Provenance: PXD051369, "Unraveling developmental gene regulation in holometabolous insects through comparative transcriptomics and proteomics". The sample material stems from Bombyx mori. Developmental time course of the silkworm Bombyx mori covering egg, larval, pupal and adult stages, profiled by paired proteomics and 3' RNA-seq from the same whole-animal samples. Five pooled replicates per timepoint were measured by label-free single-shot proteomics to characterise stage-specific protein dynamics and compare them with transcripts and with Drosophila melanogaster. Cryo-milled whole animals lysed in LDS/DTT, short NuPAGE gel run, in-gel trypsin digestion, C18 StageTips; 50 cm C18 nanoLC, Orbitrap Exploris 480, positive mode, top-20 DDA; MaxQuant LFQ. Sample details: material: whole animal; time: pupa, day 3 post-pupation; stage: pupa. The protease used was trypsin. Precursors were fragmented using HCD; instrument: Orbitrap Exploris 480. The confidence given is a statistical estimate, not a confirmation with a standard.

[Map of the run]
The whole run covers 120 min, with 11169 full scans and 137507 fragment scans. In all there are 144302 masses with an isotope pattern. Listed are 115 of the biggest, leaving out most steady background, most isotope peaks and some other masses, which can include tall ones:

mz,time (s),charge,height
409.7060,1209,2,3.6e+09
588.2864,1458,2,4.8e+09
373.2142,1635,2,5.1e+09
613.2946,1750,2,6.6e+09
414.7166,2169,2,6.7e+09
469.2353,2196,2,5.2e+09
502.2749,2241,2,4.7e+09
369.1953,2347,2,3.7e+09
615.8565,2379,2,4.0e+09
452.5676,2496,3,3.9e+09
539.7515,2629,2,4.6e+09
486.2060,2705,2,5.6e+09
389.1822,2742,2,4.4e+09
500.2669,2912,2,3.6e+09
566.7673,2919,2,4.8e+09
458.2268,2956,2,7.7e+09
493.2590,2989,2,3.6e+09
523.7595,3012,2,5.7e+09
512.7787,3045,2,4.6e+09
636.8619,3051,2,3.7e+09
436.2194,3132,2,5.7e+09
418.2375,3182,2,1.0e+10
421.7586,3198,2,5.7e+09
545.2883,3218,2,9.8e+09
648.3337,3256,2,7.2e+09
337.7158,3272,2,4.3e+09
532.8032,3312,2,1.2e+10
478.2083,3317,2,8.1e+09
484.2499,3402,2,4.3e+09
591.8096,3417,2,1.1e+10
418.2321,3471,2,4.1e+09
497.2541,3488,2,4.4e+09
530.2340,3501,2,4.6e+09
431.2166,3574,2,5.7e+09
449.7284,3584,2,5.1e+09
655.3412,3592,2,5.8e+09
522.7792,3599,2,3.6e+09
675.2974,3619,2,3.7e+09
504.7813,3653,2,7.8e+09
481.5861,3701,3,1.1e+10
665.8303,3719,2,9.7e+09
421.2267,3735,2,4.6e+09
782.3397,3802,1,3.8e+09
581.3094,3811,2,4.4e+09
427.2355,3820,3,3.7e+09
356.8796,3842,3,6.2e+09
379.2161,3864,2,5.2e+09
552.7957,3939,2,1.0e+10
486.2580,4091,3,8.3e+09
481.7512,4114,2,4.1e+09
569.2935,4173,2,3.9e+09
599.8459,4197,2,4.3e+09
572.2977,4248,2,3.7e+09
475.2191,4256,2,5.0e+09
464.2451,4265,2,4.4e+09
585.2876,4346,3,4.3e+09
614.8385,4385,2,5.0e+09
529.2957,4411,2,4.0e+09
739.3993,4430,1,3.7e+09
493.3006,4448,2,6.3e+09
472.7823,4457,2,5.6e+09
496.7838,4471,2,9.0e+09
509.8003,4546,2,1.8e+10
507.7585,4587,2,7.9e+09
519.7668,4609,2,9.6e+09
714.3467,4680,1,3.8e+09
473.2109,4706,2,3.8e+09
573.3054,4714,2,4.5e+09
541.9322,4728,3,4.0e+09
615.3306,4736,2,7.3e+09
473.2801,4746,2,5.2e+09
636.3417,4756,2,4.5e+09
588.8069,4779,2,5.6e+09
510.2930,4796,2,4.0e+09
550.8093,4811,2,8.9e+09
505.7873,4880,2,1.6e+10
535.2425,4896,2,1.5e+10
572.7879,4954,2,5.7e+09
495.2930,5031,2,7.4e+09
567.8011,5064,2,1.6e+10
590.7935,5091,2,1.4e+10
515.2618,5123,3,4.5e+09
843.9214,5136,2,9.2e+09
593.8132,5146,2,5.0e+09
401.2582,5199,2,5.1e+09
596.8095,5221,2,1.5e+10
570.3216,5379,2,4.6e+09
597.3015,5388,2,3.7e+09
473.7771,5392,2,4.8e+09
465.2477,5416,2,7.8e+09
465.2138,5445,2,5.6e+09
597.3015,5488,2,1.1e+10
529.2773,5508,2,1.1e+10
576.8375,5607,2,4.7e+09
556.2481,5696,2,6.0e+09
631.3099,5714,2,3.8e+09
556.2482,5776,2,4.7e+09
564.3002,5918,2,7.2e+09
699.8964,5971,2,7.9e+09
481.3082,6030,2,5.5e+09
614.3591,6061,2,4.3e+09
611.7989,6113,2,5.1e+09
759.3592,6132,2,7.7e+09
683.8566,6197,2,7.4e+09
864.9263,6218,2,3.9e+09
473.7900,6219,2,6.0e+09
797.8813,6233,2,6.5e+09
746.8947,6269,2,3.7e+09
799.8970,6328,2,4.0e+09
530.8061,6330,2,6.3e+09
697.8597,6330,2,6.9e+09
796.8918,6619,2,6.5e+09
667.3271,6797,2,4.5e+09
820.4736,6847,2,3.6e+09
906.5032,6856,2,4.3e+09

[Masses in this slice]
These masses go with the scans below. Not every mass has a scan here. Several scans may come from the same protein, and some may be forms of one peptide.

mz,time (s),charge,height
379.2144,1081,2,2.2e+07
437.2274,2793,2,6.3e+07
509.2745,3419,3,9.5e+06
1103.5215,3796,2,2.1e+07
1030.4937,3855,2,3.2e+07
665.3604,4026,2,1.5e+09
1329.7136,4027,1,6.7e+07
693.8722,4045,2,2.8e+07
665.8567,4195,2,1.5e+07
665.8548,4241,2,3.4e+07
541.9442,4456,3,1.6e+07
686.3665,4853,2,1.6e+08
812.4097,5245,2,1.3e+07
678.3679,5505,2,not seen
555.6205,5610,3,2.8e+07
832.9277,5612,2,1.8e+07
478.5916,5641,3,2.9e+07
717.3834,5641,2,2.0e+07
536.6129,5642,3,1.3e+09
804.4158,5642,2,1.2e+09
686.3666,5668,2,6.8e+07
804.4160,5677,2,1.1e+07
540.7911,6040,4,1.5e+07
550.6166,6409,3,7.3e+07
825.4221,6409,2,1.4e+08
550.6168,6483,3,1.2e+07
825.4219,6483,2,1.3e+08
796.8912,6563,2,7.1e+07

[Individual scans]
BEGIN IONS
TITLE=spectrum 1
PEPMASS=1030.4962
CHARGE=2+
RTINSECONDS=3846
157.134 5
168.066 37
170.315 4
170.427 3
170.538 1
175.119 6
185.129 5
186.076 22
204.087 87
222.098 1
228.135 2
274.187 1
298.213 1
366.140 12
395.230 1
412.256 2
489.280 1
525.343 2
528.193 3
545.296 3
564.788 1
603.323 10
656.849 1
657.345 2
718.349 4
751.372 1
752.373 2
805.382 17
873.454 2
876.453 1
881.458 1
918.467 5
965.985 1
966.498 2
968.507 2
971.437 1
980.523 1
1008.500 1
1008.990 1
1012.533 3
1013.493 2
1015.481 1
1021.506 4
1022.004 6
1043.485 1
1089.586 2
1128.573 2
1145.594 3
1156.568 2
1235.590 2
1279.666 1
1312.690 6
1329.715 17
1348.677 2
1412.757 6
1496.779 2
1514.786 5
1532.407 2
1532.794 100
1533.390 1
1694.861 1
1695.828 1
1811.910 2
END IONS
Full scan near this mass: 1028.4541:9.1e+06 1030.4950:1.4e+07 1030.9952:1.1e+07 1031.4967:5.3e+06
Candidates:
- AIIN(HexNAc2Hex2)ISDNTNVR | highly likely, 90%
Source protein: 30K protein 24 (101735775, H9B457)
Fragment matches: 1532.794 is Y1+, 204.087 is ox HexNAc, 168.066 is ox HexNAc-2H2O, 186.076 is ox HexNAc-H2O, 1329.715 is Y0+, 805.382 is y7+, 366.140 is ox HexHexNAc, 603.323 is y5+, 175.119 is y1+, 918.467 is y8+, 157.134 is a2+, 185.129 is b2+, 718.349 is y6+, 528.193 is ox Hex2HexNAc, 1145.594 is y10+, 228.135 is int IN, 412.256 is b4+, 1128.573 is y10-NH3+, 525.343 is b5+, 1015.481 is y9-NH3+, 489.280 is y4+, 298.213 is b3+, 564.788 is y10-NH3++, 274.187 is y2+, 395.230 is b4-NH3+

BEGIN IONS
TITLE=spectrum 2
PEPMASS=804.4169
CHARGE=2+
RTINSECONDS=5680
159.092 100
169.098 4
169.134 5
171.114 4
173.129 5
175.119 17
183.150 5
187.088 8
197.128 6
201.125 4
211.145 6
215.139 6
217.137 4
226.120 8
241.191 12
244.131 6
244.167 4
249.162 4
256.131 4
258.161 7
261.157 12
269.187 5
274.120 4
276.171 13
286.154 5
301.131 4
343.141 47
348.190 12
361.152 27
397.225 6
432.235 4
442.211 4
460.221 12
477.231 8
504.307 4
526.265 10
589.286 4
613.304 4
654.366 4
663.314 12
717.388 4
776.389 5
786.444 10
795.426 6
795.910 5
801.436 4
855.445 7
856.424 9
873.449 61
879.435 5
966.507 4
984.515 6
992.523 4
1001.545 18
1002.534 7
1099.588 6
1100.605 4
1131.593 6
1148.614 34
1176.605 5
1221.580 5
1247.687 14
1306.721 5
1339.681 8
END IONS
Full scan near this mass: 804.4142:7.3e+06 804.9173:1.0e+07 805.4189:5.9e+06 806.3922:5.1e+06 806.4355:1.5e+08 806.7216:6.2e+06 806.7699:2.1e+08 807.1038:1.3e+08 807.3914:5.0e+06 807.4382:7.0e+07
Candidates:
- SSWVFKPLWESNK | almost certain, 99%
Source protein: 30K protein 24 (101735775, H9B457)
Fragment matches: 159.092 is Imm-W, 873.449 is y7+, 343.141 is b3-H2O+, 1148.614 is y9+, 361.152 is b3+, 1001.545 is y8+, 1247.687 is y10+, 276.171 is int FK, 261.157 is y2+, 348.190 is y3+, 460.221 is b4+, 663.314 is y5+, 526.265 is int PLWE, 856.424 is y7-NH3+, 477.231 is y4+, 855.445 is y7-H2O+, 258.161 is int WV-CO, 1131.593 is b9+, 984.515 is y8-NH3+, 397.225 is int PLW, 211.145 is int PL, 244.131 is y2-NH3+, 183.150 is int PL-CO, 286.154 is int WV, 795.910 is precursor-NH3++, 776.389 is y6+, 274.120 is int SW, 442.211 is b4-H2O+, 717.388 is y11++, 589.286 is b5-H2O+, 613.304 is int PLWES

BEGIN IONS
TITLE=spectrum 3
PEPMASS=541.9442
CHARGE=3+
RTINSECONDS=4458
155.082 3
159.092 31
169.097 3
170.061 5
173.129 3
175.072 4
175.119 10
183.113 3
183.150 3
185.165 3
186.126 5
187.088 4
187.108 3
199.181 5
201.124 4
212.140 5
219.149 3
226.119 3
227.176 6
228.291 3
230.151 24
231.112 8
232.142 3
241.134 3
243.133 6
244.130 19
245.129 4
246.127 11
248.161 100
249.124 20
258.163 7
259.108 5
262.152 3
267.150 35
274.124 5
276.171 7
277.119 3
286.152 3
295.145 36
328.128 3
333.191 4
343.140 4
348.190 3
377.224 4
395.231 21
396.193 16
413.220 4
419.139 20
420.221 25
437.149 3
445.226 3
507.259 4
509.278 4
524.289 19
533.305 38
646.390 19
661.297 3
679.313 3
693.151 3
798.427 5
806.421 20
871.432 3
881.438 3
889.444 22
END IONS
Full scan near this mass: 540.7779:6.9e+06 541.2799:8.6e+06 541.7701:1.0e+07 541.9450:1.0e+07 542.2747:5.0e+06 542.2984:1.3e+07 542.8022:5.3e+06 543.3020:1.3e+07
Candidates:
- SSWVFKPLW(ox)ESNK | about even, 40%
Source protein: 30K protein 24 (101735775, H9B457), if the peptide is right
Fragment matches: 159.092 is Imm-W, 889.444 is y7+, 244.130 is y2-NH3+, 343.140 is b3-H2O+, 509.278 is y8++, 175.072 is b2+, 661.297 is y5-H2O+, 445.226 is y7++, 348.190 is y3+, 871.432 is y7-H2O+, 679.313 is y5+

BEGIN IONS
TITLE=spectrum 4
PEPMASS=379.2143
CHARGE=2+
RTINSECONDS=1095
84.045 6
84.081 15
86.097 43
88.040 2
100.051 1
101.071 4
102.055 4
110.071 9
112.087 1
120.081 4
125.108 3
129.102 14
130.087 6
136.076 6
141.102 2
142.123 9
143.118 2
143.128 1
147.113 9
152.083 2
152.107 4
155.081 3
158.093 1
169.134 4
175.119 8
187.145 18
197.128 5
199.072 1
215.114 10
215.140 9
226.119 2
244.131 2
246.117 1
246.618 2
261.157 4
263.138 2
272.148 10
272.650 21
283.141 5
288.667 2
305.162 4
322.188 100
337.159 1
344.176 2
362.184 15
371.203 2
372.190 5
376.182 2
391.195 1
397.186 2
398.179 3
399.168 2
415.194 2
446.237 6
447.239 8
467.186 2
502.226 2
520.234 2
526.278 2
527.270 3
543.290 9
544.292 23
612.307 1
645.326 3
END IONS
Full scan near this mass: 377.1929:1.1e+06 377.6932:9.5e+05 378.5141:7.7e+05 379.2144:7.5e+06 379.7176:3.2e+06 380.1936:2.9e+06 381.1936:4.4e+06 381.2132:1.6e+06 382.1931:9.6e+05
Candidates:
- LTPGQNK | highly likely, 85%
Source protein: 30K protein 24 (101735775, H9B457)
Fragment matches: 86.097 is Imm-L/I, 187.145 is a2+, 84.081 is Imm-K-NH3, 129.102 is y1-H2O+, 272.148 is y5++, 543.290 is y5+, 215.140 is b2+, 147.113 is y1+, 130.087 is y1-NH3+, 446.237 is y4+, 84.045 is Imm-Q-NH3, 372.190 is y3-NH3+, 197.128 is b2-H2O+, 283.141 is int PGQ, 101.071 is Imm-Q, 261.157 is y2+, 397.186 is int PGQN, 244.131 is y2-NH3+, 371.203 is y3-H2O+

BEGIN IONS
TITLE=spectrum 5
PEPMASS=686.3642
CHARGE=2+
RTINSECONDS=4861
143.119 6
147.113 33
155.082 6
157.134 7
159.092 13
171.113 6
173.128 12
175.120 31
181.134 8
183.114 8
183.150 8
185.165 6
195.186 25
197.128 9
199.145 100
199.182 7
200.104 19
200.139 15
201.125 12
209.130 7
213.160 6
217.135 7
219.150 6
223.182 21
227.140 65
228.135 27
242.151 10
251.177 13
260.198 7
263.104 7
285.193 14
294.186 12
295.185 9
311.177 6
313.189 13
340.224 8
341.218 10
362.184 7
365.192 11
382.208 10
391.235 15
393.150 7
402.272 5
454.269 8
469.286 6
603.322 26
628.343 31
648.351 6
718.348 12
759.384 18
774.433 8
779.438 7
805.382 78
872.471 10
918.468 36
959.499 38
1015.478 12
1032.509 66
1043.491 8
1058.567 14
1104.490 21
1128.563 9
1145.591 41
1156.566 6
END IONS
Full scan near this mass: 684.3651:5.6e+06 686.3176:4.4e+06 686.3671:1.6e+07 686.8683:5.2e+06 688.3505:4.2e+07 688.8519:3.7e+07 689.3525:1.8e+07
Candidates:
- (ac)-AIINISDNTNVR | more likely than not, 75%
Source protein: 30K protein 24 (101735775, H9B457), if the peptide is right
Fragment matches: 199.145 is a2+, 805.382 is y7+, 1032.509 is y9+, 227.140 is b2+, 1145.591 is y10+, 918.468 is y8+, 175.120 is y1+, 228.135 is int IN, 603.322 is y5+, 200.139 is int IN-CO, 201.125 is int IS, 1015.478 is y9-NH3+, 718.348 is y6+, 173.128 is int IS-CO, 341.218 is int IIN, 1128.563 is y10-NH3+, 340.224 is b3+, 183.114 is int IS-H2O, 454.269 is b4+, 209.130 is b2-H2O+

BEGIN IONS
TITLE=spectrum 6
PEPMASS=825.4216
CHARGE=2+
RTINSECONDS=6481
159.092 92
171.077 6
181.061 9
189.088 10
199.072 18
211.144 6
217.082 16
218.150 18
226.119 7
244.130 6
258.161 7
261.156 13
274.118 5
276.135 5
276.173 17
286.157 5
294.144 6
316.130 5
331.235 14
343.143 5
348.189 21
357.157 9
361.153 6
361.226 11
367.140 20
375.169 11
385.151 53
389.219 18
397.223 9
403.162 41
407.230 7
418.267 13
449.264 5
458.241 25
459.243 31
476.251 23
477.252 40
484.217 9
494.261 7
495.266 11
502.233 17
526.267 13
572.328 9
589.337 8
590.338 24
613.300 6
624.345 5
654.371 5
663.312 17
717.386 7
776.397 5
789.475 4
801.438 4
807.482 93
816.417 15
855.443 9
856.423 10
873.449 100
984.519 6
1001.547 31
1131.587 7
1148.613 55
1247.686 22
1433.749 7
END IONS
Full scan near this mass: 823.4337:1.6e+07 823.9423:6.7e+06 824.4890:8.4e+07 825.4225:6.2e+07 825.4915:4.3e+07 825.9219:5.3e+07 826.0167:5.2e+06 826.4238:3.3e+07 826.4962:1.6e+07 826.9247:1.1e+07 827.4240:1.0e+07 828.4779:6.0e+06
Relative to scan 2, the neutral mass is about 42.01 Da heavier. Recurring here: scan 2's y3+, y5+, y6+, y7+, y8+, y9+, y10+ and y11++. Moved by the same mass: that scan's b3+ to 403.162, b4+ to 502.233.
Candidates:
- (ac)-SSWVFKPLWESNK | highly likely, 85%
Source protein: 30K protein 24 (101735775, H9B457)
Fragment matches: 873.449 is y7+, 159.092 is Imm-W, 1148.613 is y9+, 385.151 is b3-H2O+, 403.162 is b3+, 1001.547 is y8+, 1247.686 is y10+, 348.189 is y3+, 199.072 is b2-H2O+, 502.233 is b4+, 276.173 is int FK, 663.312 is y5+, 217.082 is b2+, 816.417 is precursor-H2O++, 526.267 is int PLWE, 261.156 is y2+, 375.169 is a3+, 189.088 is a2+, 484.217 is b4-H2O+, 397.223 is int PLW, 855.443 is y7-H2O+, 1131.587 is y9-NH3+, 258.161 is int WV-CO, 1433.749 is y11+, 717.386 is y11++, 211.144 is int PL, 984.519 is y8-NH3+, 613.300 is int PLWES, 244.130 is y2-NH3+, 286.157 is int WV, 776.397 is y6+, 274.118 is int SW, 624.345 is y10++, 316.130 is int WE

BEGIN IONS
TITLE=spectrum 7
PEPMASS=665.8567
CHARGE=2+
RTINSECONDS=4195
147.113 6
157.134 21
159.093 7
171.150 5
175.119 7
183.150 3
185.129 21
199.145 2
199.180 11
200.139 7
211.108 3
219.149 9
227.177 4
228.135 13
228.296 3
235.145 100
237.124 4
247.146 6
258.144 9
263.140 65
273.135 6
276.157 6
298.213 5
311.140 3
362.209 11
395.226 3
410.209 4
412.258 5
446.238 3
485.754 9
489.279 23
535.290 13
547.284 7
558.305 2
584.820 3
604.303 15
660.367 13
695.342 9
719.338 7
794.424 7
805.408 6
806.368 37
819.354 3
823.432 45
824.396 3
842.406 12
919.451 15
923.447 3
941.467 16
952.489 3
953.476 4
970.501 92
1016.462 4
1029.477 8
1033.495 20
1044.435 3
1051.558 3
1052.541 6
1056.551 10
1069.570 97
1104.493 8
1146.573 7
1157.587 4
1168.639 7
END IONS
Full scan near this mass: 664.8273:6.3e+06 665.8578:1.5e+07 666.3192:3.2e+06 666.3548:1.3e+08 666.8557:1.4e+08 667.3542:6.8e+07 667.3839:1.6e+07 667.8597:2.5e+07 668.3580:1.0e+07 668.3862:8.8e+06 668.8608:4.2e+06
Candidates:
- AIINISDN(deam)TNVR | highly likely, 90%
Source protein: 30K protein 24 (101735775, H9B457)
Fragment matches: 806.368 is y7+, 489.279 is y4+, 185.129 is b2+, 157.134 is a2+, 1033.495 is y9+, 919.451 is y8+, 604.303 is y5+, 719.338 is y6+, 1146.573 is y10+, 175.119 is y1+, 298.213 is b3+, 412.258 is b4+, 1016.462 is y9-NH3+, 395.226 is b4-NH3+

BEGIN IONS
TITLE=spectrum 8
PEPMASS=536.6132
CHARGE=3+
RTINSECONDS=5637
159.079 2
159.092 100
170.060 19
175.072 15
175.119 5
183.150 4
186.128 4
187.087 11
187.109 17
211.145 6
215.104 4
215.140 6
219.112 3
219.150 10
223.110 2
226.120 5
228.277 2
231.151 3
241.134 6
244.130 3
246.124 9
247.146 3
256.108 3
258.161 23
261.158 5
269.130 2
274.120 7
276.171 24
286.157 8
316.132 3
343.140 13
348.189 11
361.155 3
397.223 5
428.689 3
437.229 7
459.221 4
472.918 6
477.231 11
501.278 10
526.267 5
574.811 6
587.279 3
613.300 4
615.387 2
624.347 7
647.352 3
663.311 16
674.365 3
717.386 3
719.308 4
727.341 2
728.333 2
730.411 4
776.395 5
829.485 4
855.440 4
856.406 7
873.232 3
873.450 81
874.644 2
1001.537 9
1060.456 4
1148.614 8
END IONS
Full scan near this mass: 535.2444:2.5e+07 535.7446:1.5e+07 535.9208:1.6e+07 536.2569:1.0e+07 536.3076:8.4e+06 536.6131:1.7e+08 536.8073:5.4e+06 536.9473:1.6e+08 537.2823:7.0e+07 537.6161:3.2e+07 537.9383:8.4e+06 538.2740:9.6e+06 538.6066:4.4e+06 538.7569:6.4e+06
The same neutral mass as scan 2, at another charge. Recurring here: scan 2's y3+, y4+, y5+, y6+, y7+, y8+, y9+ and y11++.
Candidates:
- SSWVFKPLWESNK | almost certain, 99%
Source protein: 30K protein 24 (101735775, H9B457)
Fragment matches: 159.092 is Imm-W, 873.450 is y7+, 276.171 is int FK, 258.161 is int WV-CO, 663.311 is y5+, 175.072 is b2+, 343.140 is b3-H2O+, 477.231 is y4+, 348.189 is y3+, 219.150 is int VF-CO, 501.278 is y8++, 1001.537 is y8+, 246.124 is int SW-CO, 1148.614 is y9+, 286.157 is int WV, 274.120 is int SW, 437.229 is y7++, 624.347 is y10++, 211.145 is int PL, 574.811 is y9++, 526.267 is int PLWE, 776.395 is y6+, 397.223 is int PLW, 261.158 is y2+, 183.150 is int PL-CO, 459.221 is y4-H2O+, 613.300 is int PLWES, 855.440 is y7-H2O+, 316.132 is int WE, 717.386 is y11++, 247.146 is int VF, 244.130 is y2-NH3+, 361.155 is b3+, 256.108 is int SW-H2O, 727.341 is int PLWESN

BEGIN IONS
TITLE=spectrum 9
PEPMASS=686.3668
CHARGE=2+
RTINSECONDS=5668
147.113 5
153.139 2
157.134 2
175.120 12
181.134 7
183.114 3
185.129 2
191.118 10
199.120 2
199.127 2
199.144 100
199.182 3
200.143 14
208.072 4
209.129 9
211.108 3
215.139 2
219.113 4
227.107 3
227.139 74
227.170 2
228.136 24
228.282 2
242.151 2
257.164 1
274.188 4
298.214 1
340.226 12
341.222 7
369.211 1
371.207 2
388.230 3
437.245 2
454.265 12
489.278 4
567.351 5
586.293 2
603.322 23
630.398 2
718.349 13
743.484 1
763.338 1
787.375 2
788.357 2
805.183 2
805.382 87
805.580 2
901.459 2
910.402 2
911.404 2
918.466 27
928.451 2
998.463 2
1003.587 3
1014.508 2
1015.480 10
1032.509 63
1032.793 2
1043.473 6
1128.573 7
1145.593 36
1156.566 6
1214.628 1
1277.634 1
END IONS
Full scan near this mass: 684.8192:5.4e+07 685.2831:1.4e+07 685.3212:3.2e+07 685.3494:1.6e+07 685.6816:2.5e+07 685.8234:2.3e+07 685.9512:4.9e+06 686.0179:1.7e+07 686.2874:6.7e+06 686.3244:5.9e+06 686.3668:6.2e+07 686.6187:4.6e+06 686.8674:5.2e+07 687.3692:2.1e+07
Candidates:
- (ac)-AIINISDNTNVR | more likely than not, 80%
Source protein: 30K protein 24 (101735775, H9B457), if the peptide is right
Fragment matches: 199.144 is a2+, 805.382 is y7+, 227.139 is b2+, 1032.509 is y9+, 1145.593 is y10+, 918.466 is y8+, 228.136 is int IN, 603.322 is y5+, 718.349 is y6+, 454.265 is b4+, 175.120 is y1+, 340.226 is b3+, 1015.480 is y9-NH3+, 209.129 is b2-H2O+, 1128.573 is y10-NH3+, 567.351 is b5+, 489.278 is y4+, 274.188 is y2+, 388.230 is y3+, 788.357 is y7-NH3+, 586.293 is y5-NH3+, 787.375 is y7-H2O+, 1014.508 is y9-H2O+, 371.207 is y3-NH3+, 437.245 is b4-NH3+, 257.164 is y2-NH3+

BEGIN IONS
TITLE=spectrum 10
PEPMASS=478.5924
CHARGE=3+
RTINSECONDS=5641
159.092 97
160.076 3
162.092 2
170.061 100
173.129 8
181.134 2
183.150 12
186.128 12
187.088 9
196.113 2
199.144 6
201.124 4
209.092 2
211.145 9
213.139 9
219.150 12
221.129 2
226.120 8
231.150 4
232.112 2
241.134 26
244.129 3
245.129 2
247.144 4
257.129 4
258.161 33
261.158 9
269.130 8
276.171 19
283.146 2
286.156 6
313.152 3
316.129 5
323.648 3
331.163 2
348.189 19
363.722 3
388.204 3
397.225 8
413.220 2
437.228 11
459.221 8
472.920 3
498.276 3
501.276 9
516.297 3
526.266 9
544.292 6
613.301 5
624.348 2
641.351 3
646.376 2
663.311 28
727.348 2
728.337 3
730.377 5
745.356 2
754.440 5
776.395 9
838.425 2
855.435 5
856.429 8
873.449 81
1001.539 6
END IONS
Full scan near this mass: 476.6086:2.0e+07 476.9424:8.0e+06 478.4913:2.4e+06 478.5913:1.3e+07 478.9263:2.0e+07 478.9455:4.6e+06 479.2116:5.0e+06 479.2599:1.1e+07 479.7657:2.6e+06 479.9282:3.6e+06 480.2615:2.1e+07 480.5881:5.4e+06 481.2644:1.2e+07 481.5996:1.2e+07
Relative to scan 8, the neutral mass is about 174.06 Da lighter. The two peak together, so the shorter may have broken off the longer in the ion source. The peaks in common include that scan's y3+, y5+, y6+, y7+, y7++, y8+, y8++ and y10++.
Candidates:
- WVFKPLWESNK | almost certain, 99%
Source protein: 30K protein 24 (101735775, H9B457)
Fragment matches: 159.092 is Imm-W, 873.449 is y7+, 258.161 is a2+, 663.311 is y5+, 276.171 is int FK, 348.189 is y3+, 219.150 is int VF-CO, 183.150 is int PL-CO, 437.228 is y7++, 211.145 is int PL, 776.395 is y6+, 526.266 is int PLWE, 501.276 is y8++, 261.158 is y2+, 459.221 is y4-H2O+, 397.225 is int PLW, 856.429 is y7-NH3+, 544.292 is b4-NH3+, 1001.539 is y8+, 286.156 is b2+, 855.435 is y7-H2O+, 316.129 is int WE, 613.301 is int PLWES, 247.144 is int VF, 323.648 is y5-NH3++, 244.129 is y2-NH3+, 641.351 is b5-NH3+, 472.920 is precursor-NH3+++, 624.348 is y10++, 331.163 is y3-NH3+, 727.348 is int PLWESN

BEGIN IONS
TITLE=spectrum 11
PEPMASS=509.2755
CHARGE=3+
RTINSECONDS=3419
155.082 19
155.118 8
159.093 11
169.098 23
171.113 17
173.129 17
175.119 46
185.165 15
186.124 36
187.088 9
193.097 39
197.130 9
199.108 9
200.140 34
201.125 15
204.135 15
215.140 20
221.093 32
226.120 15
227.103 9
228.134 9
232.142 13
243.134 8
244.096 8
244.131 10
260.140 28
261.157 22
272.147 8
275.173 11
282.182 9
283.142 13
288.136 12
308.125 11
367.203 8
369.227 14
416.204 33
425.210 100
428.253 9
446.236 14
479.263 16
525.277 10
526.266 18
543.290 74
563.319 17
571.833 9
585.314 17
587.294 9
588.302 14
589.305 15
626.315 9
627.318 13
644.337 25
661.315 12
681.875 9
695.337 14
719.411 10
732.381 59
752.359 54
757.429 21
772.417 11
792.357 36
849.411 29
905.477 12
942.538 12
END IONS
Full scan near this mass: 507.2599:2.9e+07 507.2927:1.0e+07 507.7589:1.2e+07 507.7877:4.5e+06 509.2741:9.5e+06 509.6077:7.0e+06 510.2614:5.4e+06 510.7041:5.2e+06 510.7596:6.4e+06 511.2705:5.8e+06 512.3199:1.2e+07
Relative to scan 4, this peptide measures about 768.39 Da heavier. Recurring here: scan 4's y2+, y4+, y5+ and y5++.
Candidates:
- YGYSIK(cam)LTPGQNK | highly likely, 90%
Source protein: 30K protein 24 (101735775, H9B457)
Fragment matches: 543.290 is y5+, 752.359 is b6-NH3+, 193.097 is a2+, 221.093 is b2+, 644.337 is y6+, 261.157 is y2+, 757.429 is y7+, 526.266 is y5-NH3+, 563.319 is y10-NH3++, 446.236 is y4+, 283.142 is int PGQ, 627.318 is y6-NH3+, 942.538 is y8+, 308.125 is int GYS, 244.131 is y2-NH3+, 571.833 is y10++, 681.875 is y12++, 272.147 is y5++

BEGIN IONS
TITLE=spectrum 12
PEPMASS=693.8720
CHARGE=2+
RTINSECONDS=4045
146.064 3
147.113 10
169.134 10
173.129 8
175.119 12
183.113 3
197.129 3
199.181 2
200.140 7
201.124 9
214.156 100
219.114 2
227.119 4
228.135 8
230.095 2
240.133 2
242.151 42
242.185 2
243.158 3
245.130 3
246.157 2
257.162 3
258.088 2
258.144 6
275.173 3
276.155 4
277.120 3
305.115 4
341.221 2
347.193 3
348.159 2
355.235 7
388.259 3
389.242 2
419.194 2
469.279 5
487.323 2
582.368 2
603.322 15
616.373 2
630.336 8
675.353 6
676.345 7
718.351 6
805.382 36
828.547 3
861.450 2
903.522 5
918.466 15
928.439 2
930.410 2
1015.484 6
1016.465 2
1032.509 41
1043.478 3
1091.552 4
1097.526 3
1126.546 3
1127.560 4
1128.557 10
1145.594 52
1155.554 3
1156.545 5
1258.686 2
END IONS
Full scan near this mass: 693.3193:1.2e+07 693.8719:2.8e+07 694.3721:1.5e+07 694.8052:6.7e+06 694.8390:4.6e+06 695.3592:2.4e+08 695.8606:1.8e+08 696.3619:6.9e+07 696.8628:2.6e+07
Candidates:
- (cam)-AIINISDNTNVR | highly likely, 85%
Source protein: 30K protein 24 (101735775, H9B457)
Fragment matches: 214.156 is a2+, 1145.594 is y10+, 242.151 is b2+, 1032.509 is y9+, 805.382 is y7+, 918.466 is y8+, 603.322 is y5+, 175.119 is y1+, 201.124 is int IS, 228.135 is int IN, 173.129 is int IS-CO, 200.140 is int IN-CO, 355.235 is b3+, 1015.484 is y9-NH3+, 718.351 is y6+, 469.279 is b4+, 257.162 is y2-NH3+, 183.113 is int IS-H2O, 341.221 is int IIN, 582.368 is b5+, 1258.686 is y11+

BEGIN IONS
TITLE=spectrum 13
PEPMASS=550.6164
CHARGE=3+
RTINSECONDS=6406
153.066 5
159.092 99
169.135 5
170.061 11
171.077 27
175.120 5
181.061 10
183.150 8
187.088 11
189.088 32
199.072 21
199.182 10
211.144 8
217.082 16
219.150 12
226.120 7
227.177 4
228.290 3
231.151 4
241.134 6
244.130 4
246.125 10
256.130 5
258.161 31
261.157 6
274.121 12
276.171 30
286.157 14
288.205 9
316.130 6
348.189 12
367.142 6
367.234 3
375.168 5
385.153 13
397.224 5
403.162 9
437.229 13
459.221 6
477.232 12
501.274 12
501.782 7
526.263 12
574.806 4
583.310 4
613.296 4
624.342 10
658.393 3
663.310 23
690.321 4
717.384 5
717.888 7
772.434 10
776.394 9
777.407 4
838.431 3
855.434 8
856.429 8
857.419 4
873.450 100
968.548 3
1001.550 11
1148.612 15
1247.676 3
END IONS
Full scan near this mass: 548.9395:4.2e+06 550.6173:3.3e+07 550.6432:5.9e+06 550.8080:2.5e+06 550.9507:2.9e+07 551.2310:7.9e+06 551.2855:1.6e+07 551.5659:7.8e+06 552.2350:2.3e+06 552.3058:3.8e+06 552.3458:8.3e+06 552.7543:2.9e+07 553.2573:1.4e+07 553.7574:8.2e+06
Same neutral mass as scan 6, at another charge. Recurring here: that scan's y5+, y6+, y7+, y8+, y9+, y10+, y10++ and y11++.
Candidates:
- (ac)-SSWVFKPLWESNK | highly likely, 85%
Source protein: 30K protein 24 (101735775, H9B457)
Fragment matches: 873.450 is y7+, 159.092 is Imm-W, 189.088 is a2+, 258.161 is int WV-CO, 276.171 is int FK, 663.310 is y5+, 199.072 is b2-H2O+, 217.082 is b2+, 1148.612 is y9+, 286.157 is int WV, 437.229 is y7++, 385.153 is b3-H2O+, 477.232 is y4+, 274.121 is int SW, 348.189 is y3+, 501.274 is y8++, 1001.550 is y8+, 246.125 is int SW-CO, 624.342 is y10++, 403.162 is b3+, 776.394 is y6+, 856.429 is b7-H2O+, 183.150 is int PL-CO, 211.144 is int PL, 855.434 is y7-H2O+, 717.888 is y11++ isotope, 261.157 is y2+, 316.130 is int WE, 459.221 is y4-H2O+, 717.384 is y11++, 397.224 is int PLW, 375.168 is a3+, 613.296 is int PLWES, 857.419 is b7-NH3+, 574.806 is y9++, 244.130 is y2-NH3+, 1247.676 is y10+

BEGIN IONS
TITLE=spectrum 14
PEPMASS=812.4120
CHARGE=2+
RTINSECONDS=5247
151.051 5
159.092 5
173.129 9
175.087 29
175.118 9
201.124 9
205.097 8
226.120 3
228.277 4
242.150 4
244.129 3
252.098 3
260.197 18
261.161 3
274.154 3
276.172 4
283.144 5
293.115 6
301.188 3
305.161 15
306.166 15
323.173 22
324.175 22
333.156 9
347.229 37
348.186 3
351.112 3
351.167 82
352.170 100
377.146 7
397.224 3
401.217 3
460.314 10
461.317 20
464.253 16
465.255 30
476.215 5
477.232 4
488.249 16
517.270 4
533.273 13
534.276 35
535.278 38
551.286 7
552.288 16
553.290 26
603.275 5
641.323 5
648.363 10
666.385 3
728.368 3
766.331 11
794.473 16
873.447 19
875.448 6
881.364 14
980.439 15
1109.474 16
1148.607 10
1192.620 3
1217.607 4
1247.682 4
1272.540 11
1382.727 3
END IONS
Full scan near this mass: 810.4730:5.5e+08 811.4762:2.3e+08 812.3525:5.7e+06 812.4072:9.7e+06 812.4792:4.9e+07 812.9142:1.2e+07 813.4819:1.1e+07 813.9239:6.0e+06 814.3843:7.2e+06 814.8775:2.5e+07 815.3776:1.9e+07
Candidates:
- SSW(ox)VFKPLWESNK | about even, 40%
Source protein: 30K protein 24 (101735775, H9B457), if the peptide is right
Fragment matches: 873.447 is y7+, 1148.607 is y9+, 377.146 is b3+, 159.092 is Imm-W, 476.215 is b4+, 1247.682 is y10+, 477.232 is y4+, 348.186 is y3+, 244.129 is y2-NH3+

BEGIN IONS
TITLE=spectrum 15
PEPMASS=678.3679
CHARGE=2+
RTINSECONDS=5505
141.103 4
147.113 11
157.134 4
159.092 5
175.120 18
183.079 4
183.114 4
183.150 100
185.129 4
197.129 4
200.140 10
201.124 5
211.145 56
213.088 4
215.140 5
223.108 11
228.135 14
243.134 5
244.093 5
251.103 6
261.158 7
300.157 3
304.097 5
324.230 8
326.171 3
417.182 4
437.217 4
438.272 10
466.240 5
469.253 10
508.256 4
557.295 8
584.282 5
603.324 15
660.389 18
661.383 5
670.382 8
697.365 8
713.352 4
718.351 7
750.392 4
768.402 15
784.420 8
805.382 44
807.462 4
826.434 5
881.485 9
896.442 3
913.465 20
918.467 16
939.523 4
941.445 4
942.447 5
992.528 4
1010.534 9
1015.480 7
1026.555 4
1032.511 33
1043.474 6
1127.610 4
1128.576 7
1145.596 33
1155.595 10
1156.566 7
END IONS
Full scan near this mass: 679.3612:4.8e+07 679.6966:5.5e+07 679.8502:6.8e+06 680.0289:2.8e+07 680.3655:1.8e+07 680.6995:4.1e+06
Relative to scan 12, this peptide measures about 31.01 Da lighter. The peaks in common include scan 12's y1+, y5+, y6+, y7+, y8+, y9+ and y10+. Shifted by that mass: scan 12's b2+ to 211.145, b3+ to 324.230, b4+ to 438.272.
Candidates:
- (+26)-AIINISDNTNVR | highly likely, 85%
Source protein: 30K protein 24 (101735775, H9B457)
Fragment matches: 183.150 is a2+, 211.145 is b2+, 805.382 is y7+, 1032.511 is y9+, 1145.596 is y10+, 175.120 is y1+, 918.467 is y8+, 603.324 is y5+, 228.135 is int IN, 200.140 is int IN-CO, 438.272 is b4+, 324.230 is b3+, 1128.576 is y10-NH3+, 1015.480 is y9-NH3+, 718.351 is y6+, 201.124 is int IS, 183.114 is int IS-H2O

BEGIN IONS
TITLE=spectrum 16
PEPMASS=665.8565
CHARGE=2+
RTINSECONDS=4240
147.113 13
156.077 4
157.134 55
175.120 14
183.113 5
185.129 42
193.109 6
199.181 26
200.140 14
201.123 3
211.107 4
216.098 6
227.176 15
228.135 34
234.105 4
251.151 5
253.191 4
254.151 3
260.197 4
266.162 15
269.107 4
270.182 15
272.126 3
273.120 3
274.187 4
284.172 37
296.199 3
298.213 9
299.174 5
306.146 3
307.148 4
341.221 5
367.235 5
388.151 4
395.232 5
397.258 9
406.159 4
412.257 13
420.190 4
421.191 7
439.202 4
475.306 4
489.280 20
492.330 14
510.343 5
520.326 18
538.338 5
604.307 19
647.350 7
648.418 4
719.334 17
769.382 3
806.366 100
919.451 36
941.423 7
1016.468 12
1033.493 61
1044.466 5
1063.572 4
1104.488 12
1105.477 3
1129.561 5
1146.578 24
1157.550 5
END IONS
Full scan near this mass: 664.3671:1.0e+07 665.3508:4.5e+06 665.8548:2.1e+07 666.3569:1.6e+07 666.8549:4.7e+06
Same precursor as scan 7. The peaks in common include that scan's y1+, y4+, y5+, y6+, y7+, y8+, y9+ and y10+.
Candidates:
- AIINISDN(deam)TNVR | almost certain, 98%
Source protein: 30K protein 24 (101735775, H9B457)
Fragment matches: 806.366 is y7+, 1033.493 is y9+, 157.134 is a2+, 185.129 is b2+, 919.451 is y8+, 228.135 is int IN, 199.181 is int II-CO, 1146.578 is y10+, 489.280 is y4+, 604.307 is y5+, 719.334 is y6+, 227.176 is int II, 200.140 is int IN-CO, 175.120 is y1+, 412.257 is b4+, 1016.468 is y9-NH3+, 298.213 is b3+, 216.098 is int TN, 183.113 is int IS-H2O, 1129.561 is y10-NH3+, 341.221 is int IIN, 395.232 is b4-NH3+, 274.187 is y2+, 201.123 is int IS

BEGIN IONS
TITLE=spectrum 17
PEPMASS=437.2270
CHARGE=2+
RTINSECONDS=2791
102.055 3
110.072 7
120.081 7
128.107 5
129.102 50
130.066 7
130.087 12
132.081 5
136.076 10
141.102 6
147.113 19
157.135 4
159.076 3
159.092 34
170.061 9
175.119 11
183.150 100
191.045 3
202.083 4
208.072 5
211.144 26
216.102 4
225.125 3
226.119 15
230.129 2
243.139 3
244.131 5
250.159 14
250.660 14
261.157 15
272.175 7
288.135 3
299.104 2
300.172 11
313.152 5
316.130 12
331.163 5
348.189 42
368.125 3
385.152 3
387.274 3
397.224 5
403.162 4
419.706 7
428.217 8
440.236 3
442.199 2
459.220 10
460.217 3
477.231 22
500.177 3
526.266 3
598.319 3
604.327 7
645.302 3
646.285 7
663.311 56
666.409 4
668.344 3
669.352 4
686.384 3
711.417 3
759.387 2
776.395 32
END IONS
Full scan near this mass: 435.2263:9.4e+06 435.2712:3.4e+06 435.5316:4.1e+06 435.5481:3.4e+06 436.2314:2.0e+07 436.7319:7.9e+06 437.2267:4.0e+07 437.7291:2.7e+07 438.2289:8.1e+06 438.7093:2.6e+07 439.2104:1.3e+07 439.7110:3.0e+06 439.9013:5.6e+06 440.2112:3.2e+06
Relative to scan 10, this peptide measures about 560.32 Da lighter. The peaks in common include scan 10's y2+, y3+, y5+ and y6+.
Candidates:
- PLWESNK | almost certain, 99%
Source protein: 30K protein 24 (101735775, H9B457)
Fragment matches: 183.150 is a2+, 663.311 is y5+, 129.102 is y1-H2O+, 348.189 is y3+, 159.092 is Imm-W, 776.395 is y6+, 211.144 is b2+, 477.231 is y4+, 147.113 is y1+, 261.157 is y2+, 316.130 is int WE, 130.087 is y1-NH3+, 300.172 is int LW, 459.220 is y4-H2O+, 646.285 is y5-NH3+, 272.175 is int LW-CO, 331.163 is y3-NH3+, 244.131 is y2-NH3+, 397.224 is b3+, 403.162 is int WES, 202.083 is int SN, 102.055 is Imm-E, 288.135 is int WE-CO, 645.302 is y5-H2O+, 526.266 is b4+, 385.152 is int WES-H2O

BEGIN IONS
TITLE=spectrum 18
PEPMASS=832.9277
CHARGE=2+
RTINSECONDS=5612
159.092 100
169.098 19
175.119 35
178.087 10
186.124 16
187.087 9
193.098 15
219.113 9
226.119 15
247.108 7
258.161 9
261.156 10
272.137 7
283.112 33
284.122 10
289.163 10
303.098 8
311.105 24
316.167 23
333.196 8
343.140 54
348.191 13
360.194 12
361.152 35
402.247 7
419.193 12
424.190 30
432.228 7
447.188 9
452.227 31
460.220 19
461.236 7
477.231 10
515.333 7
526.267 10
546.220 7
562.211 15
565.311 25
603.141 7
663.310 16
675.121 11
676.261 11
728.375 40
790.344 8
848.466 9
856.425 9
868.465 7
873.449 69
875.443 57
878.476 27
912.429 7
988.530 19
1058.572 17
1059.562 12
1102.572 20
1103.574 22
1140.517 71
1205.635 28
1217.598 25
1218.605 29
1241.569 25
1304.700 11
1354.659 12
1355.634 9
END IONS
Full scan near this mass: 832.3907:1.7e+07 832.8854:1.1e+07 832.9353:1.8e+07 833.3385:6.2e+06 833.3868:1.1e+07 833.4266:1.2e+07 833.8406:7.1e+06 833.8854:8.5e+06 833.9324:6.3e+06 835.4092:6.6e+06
Relative to scan 2, the neutral mass is about 57.02 Da heavier. Recurring here: that scan's b3+, b4+, y2+, y3+, y4+, y5+ and y7+. Moved by the same mass: that scan's y8+ to 1058.572, y9+ to 1205.635, y10+ to 1304.700.
Candidates:
- SSWVFK(cam)PLWESNK | highly likely, 90%
Source protein: 30K protein 24 (101735775, H9B457)
Fragment matches: 159.092 is Imm-W, 873.449 is y7+, 343.140 is b3-H2O+, 361.152 is b3+, 1205.635 is y9+, 460.220 is b4+, 1058.572 is y8+, 663.310 is y5+, 348.191 is y3+, 1304.700 is y10+, 477.231 is y4+, 261.156 is y2+, 526.267 is int PLWE, 856.425 is y7-NH3+, 432.228 is a4+

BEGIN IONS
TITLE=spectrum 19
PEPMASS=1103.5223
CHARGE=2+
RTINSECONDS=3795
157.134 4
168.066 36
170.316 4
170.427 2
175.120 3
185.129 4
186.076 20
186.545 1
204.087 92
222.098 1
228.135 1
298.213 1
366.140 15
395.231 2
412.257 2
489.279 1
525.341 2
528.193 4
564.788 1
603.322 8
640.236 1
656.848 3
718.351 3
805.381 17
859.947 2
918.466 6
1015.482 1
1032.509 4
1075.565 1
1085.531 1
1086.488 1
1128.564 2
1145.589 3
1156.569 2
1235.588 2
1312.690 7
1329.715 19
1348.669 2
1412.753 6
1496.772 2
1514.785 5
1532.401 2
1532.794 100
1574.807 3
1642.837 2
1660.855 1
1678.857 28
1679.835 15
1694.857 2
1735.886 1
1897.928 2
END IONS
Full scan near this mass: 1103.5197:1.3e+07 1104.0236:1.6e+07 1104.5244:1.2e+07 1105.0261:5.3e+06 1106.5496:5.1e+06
Candidates:
- AIIN(HexNAc2Hex2Fuc1)ISDNTNVR | highly likely, 90%
Source protein: 30K protein 24 (101735775, H9B457)
Fragment matches: 1532.794 is Y1+, 204.087 is ox HexNAc, 168.066 is ox HexNAc-2H2O, 1678.857 is Y1+Fuc+, 186.076 is ox HexNAc-H2O, 1329.715 is Y0+, 805.381 is y7+, 366.140 is ox HexHexNAc, 603.322 is y5+, 918.466 is y8+, 157.134 is a2+, 528.193 is ox Hex2HexNAc, 185.129 is b2+, 1032.509 is y9+, 718.351 is y6+, 175.120 is y1+, 1145.589 is y10+, 525.341 is b5+, 1128.564 is y10-NH3+, 412.257 is b4+, 395.231 is b4-NH3+, 1897.928 is Y3+, 1735.886 is Y2+, 564.788 is y10-NH3++, 1015.482 is y9-NH3+, 228.135 is int IN, 298.213 is b3+, 489.279 is y4+

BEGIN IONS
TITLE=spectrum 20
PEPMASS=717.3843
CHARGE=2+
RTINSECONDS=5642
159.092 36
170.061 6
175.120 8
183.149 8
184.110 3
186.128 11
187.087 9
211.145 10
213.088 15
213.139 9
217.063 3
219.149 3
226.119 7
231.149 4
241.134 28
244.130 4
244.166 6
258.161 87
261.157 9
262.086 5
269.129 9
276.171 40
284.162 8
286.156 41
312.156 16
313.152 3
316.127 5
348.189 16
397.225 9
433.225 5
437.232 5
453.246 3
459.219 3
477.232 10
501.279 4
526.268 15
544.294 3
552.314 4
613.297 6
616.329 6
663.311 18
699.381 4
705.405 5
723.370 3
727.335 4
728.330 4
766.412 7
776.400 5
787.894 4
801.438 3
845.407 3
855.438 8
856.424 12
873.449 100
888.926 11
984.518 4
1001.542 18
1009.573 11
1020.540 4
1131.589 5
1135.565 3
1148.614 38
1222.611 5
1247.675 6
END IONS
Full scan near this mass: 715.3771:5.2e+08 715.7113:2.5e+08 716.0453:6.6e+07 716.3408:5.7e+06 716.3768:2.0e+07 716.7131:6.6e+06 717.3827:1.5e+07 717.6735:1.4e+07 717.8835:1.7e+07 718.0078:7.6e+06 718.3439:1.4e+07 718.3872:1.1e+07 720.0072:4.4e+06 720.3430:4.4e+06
Same neutral mass as scan 10, at another charge and at about the same time. Shared peaks include that scan's y2+, y3+, y5+, y6+, y7+, y7++, y8+ and y8++.
Candidates:
- WVFKPLWESNK | almost certain, 99%
Source protein: 30K protein 24 (101735775, H9B457)
Fragment matches: 873.449 is y7+, 258.161 is a2+, 286.156 is b2+, 276.171 is int FK, 1148.614 is y9+, 159.092 is Imm-W, 663.311 is y5+, 1001.542 is y8+, 348.189 is y3+, 526.268 is int PLWE, 856.424 is y7-NH3+, 477.232 is y4+, 211.145 is int PL, 261.157 is y2+, 397.225 is int PLW, 855.438 is y7-H2O+, 183.149 is int PL-CO, 1247.675 is y10+, 613.297 is int PLWES, 776.400 is y6+, 433.225 is b3+, 1131.589 is y9-NH3+, 316.127 is int WE, 437.232 is y7++, 244.130 is y2-NH3+, 501.279 is y8++, 984.518 is y8-NH3+, 459.219 is y4-H2O+, 544.294 is b4-NH3+

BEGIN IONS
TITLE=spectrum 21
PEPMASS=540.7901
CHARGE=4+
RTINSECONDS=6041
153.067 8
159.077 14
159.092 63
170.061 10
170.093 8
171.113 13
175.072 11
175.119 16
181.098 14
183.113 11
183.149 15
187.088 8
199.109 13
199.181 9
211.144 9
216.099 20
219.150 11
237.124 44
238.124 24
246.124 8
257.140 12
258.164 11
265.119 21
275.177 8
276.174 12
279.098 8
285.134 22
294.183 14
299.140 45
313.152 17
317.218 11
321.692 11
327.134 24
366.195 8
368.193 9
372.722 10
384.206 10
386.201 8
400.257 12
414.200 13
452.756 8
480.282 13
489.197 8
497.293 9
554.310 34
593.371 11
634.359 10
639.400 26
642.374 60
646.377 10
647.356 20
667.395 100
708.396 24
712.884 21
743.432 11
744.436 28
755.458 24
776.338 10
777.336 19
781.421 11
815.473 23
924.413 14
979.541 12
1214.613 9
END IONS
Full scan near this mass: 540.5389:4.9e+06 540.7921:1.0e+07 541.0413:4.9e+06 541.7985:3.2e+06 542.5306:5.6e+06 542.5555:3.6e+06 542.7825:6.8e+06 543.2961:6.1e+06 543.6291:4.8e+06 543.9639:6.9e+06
Candidates: no reliable match

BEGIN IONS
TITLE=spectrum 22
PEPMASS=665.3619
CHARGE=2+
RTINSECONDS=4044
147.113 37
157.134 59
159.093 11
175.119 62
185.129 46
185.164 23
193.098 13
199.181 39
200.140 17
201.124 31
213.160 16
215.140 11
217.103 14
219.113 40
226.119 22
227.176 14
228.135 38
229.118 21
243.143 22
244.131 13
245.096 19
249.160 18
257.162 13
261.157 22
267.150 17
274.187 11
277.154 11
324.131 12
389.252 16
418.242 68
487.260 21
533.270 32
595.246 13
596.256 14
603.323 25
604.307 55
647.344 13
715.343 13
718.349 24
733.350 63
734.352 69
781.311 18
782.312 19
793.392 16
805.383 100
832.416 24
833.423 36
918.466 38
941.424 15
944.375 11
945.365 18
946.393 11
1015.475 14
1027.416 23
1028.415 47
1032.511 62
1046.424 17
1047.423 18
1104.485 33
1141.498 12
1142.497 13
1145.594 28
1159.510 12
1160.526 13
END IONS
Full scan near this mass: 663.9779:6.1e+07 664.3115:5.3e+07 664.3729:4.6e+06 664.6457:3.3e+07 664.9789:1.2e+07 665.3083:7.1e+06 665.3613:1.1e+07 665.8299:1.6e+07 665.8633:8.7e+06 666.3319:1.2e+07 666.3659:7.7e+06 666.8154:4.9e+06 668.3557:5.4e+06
Relative to scan 12, this peptide measures about 57.02 Da lighter. The peaks in common include that scan's y1+, y5+, y6+, y7+, y8+, y9+ and y10+. Moved by the same mass: scan 12's b2+ to 185.129.
Candidates:
- AIINISDNTNVR | almost certain, 99%
Source protein: 30K protein 24 (101735775, H9B457)
Fragment matches: 805.383 is y7+, 175.119 is y1+, 1032.511 is y9+, 157.134 is a2+, 185.129 is b2+, 918.466 is y8+, 1145.594 is y10+, 603.323 is y5+, 718.349 is y6+, 1015.475 is y9-NH3+, 257.162 is y2-NH3+, 274.187 is y2+
Likely co-fragmented peptide: DGDAVHGEYTLVEADGSVR (3+, m/z 663.98): 418.242 is y4+, 533.270 is y5+, 595.246 is b6+, 604.307 is y6+, 733.350 is y7+, 781.311 is b8+, 832.416 is y8+, 944.375 is b9+

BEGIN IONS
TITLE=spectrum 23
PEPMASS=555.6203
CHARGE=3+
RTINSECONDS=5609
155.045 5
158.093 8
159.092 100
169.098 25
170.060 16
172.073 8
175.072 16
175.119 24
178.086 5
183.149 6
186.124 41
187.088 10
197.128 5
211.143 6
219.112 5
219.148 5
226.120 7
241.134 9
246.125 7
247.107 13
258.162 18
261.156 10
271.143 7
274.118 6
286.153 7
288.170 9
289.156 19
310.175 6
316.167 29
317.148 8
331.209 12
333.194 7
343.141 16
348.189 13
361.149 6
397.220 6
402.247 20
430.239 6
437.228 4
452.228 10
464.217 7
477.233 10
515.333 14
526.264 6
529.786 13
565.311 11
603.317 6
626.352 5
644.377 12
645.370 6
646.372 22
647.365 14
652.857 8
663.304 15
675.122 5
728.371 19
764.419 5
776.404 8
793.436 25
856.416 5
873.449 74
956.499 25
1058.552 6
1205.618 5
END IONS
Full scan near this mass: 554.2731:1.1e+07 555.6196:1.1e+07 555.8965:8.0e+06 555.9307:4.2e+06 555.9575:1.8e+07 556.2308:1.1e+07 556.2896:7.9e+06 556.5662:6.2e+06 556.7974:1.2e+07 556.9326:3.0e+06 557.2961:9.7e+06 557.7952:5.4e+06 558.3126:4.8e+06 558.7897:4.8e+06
The same neutral mass as scan 18, in a different charge state and at about the same time. Recurring here: that scan's b3+, y2+, y3+, y4+, y5+, y7+, y8+ and y9+.
Candidates:
- SSWVFK(cam)PLWESNK | highly likely, 90%
Source protein: 30K protein 24 (101735775, H9B457)
Fragment matches: 159.092 is Imm-W, 873.449 is y7+, 175.072 is b2+, 343.141 is b3-H2O+, 663.304 is y5+, 529.786 is y8++, 348.189 is y3+, 477.233 is y4+, 261.156 is y2+, 652.857 is y10++, 776.404 is y6+, 526.264 is int PLWE, 603.317 is y9++, 1058.552 is y8+, 361.149 is b3+, 1205.618 is y9+, 856.416 is y7-NH3+, 437.228 is y7++

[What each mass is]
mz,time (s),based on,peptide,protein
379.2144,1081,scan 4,LTPGQNK,30K protein 24 (H9B457)
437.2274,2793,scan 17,PLWESNK,30K protein 24 (H9B457)
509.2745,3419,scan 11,YGYSIK(cam)LTPGQNK,30K protein 24 (H9B457)
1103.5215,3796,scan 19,AIIN(HexNAc2Hex2Fuc1)ISDNTNVR,30K protein 24 (H9B457)
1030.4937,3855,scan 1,AIIN(HexNAc2Hex2)ISDNTNVR,30K protein 24 (H9B457)
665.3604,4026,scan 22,AIINISDNTNVR,30K protein 24 (H9B457)
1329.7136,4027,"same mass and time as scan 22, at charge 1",AIINISDNTNVR,30K protein 24 (H9B457)
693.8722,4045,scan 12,(cam)-AIINISDNTNVR,30K protein 24 (H9B457)
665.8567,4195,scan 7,AIINISDN(deam)TNVR,30K protein 24 (H9B457)
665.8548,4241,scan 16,AIINISDN(deam)TNVR,30K protein 24 (H9B457)
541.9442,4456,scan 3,SSWVFKPLW(ox)ESNK (only a guess),"30K protein 24 (H9B457), if the peptide is right"
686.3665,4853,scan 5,(ac)-AIINISDNTNVR (uncertain),"30K protein 24 (H9B457), if the peptide is right"
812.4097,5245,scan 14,SSW(ox)VFKPLWESNK (only a guess),"30K protein 24 (H9B457), if the peptide is right"
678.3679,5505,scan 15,(+26)-AIINISDNTNVR,30K protein 24 (H9B457)
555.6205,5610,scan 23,SSWVFK(cam)PLWESNK,30K protein 24 (H9B457)
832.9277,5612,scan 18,SSWVFK(cam)PLWESNK,30K protein 24 (H9B457)
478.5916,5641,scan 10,WVFKPLWESNK,30K protein 24 (H9B457)
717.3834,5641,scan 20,WVFKPLWESNK,30K protein 24 (H9B457)
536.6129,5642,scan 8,SSWVFKPLWESNK,30K protein 24 (H9B457)
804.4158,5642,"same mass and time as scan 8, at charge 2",SSWVFKPLWESNK,30K protein 24 (H9B457)
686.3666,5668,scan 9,(ac)-AIINISDNTNVR (uncertain),"30K protein 24 (H9B457), if the peptide is right"
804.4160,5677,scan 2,SSWVFKPLWESNK,30K protein 24 (H9B457)
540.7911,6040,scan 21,unlabelled,-
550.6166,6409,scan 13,(ac)-SSWVFKPLWESNK,30K protein 24 (H9B457)
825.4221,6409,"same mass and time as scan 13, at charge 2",(ac)-SSWVFKPLWESNK,30K protein 24 (H9B457)
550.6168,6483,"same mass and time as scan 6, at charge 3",(ac)-SSWVFKPLWESNK,30K protein 24 (H9B457)
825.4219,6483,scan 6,(ac)-SSWVFKPLWESNK,30K protein 24 (H9B457)
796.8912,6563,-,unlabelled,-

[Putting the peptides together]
- Scans 1, 2, 4, 6, 7, 8, 10, 11, 12, 13, 15, 16, 17, 18, 19, 20, 22 and 23: 6 peptides of 30K protein 24 (101735775, H9B457). These scans cover residues 106-143 of its 244 residues. Scans 3, 5, 9 and 14 may belong here too.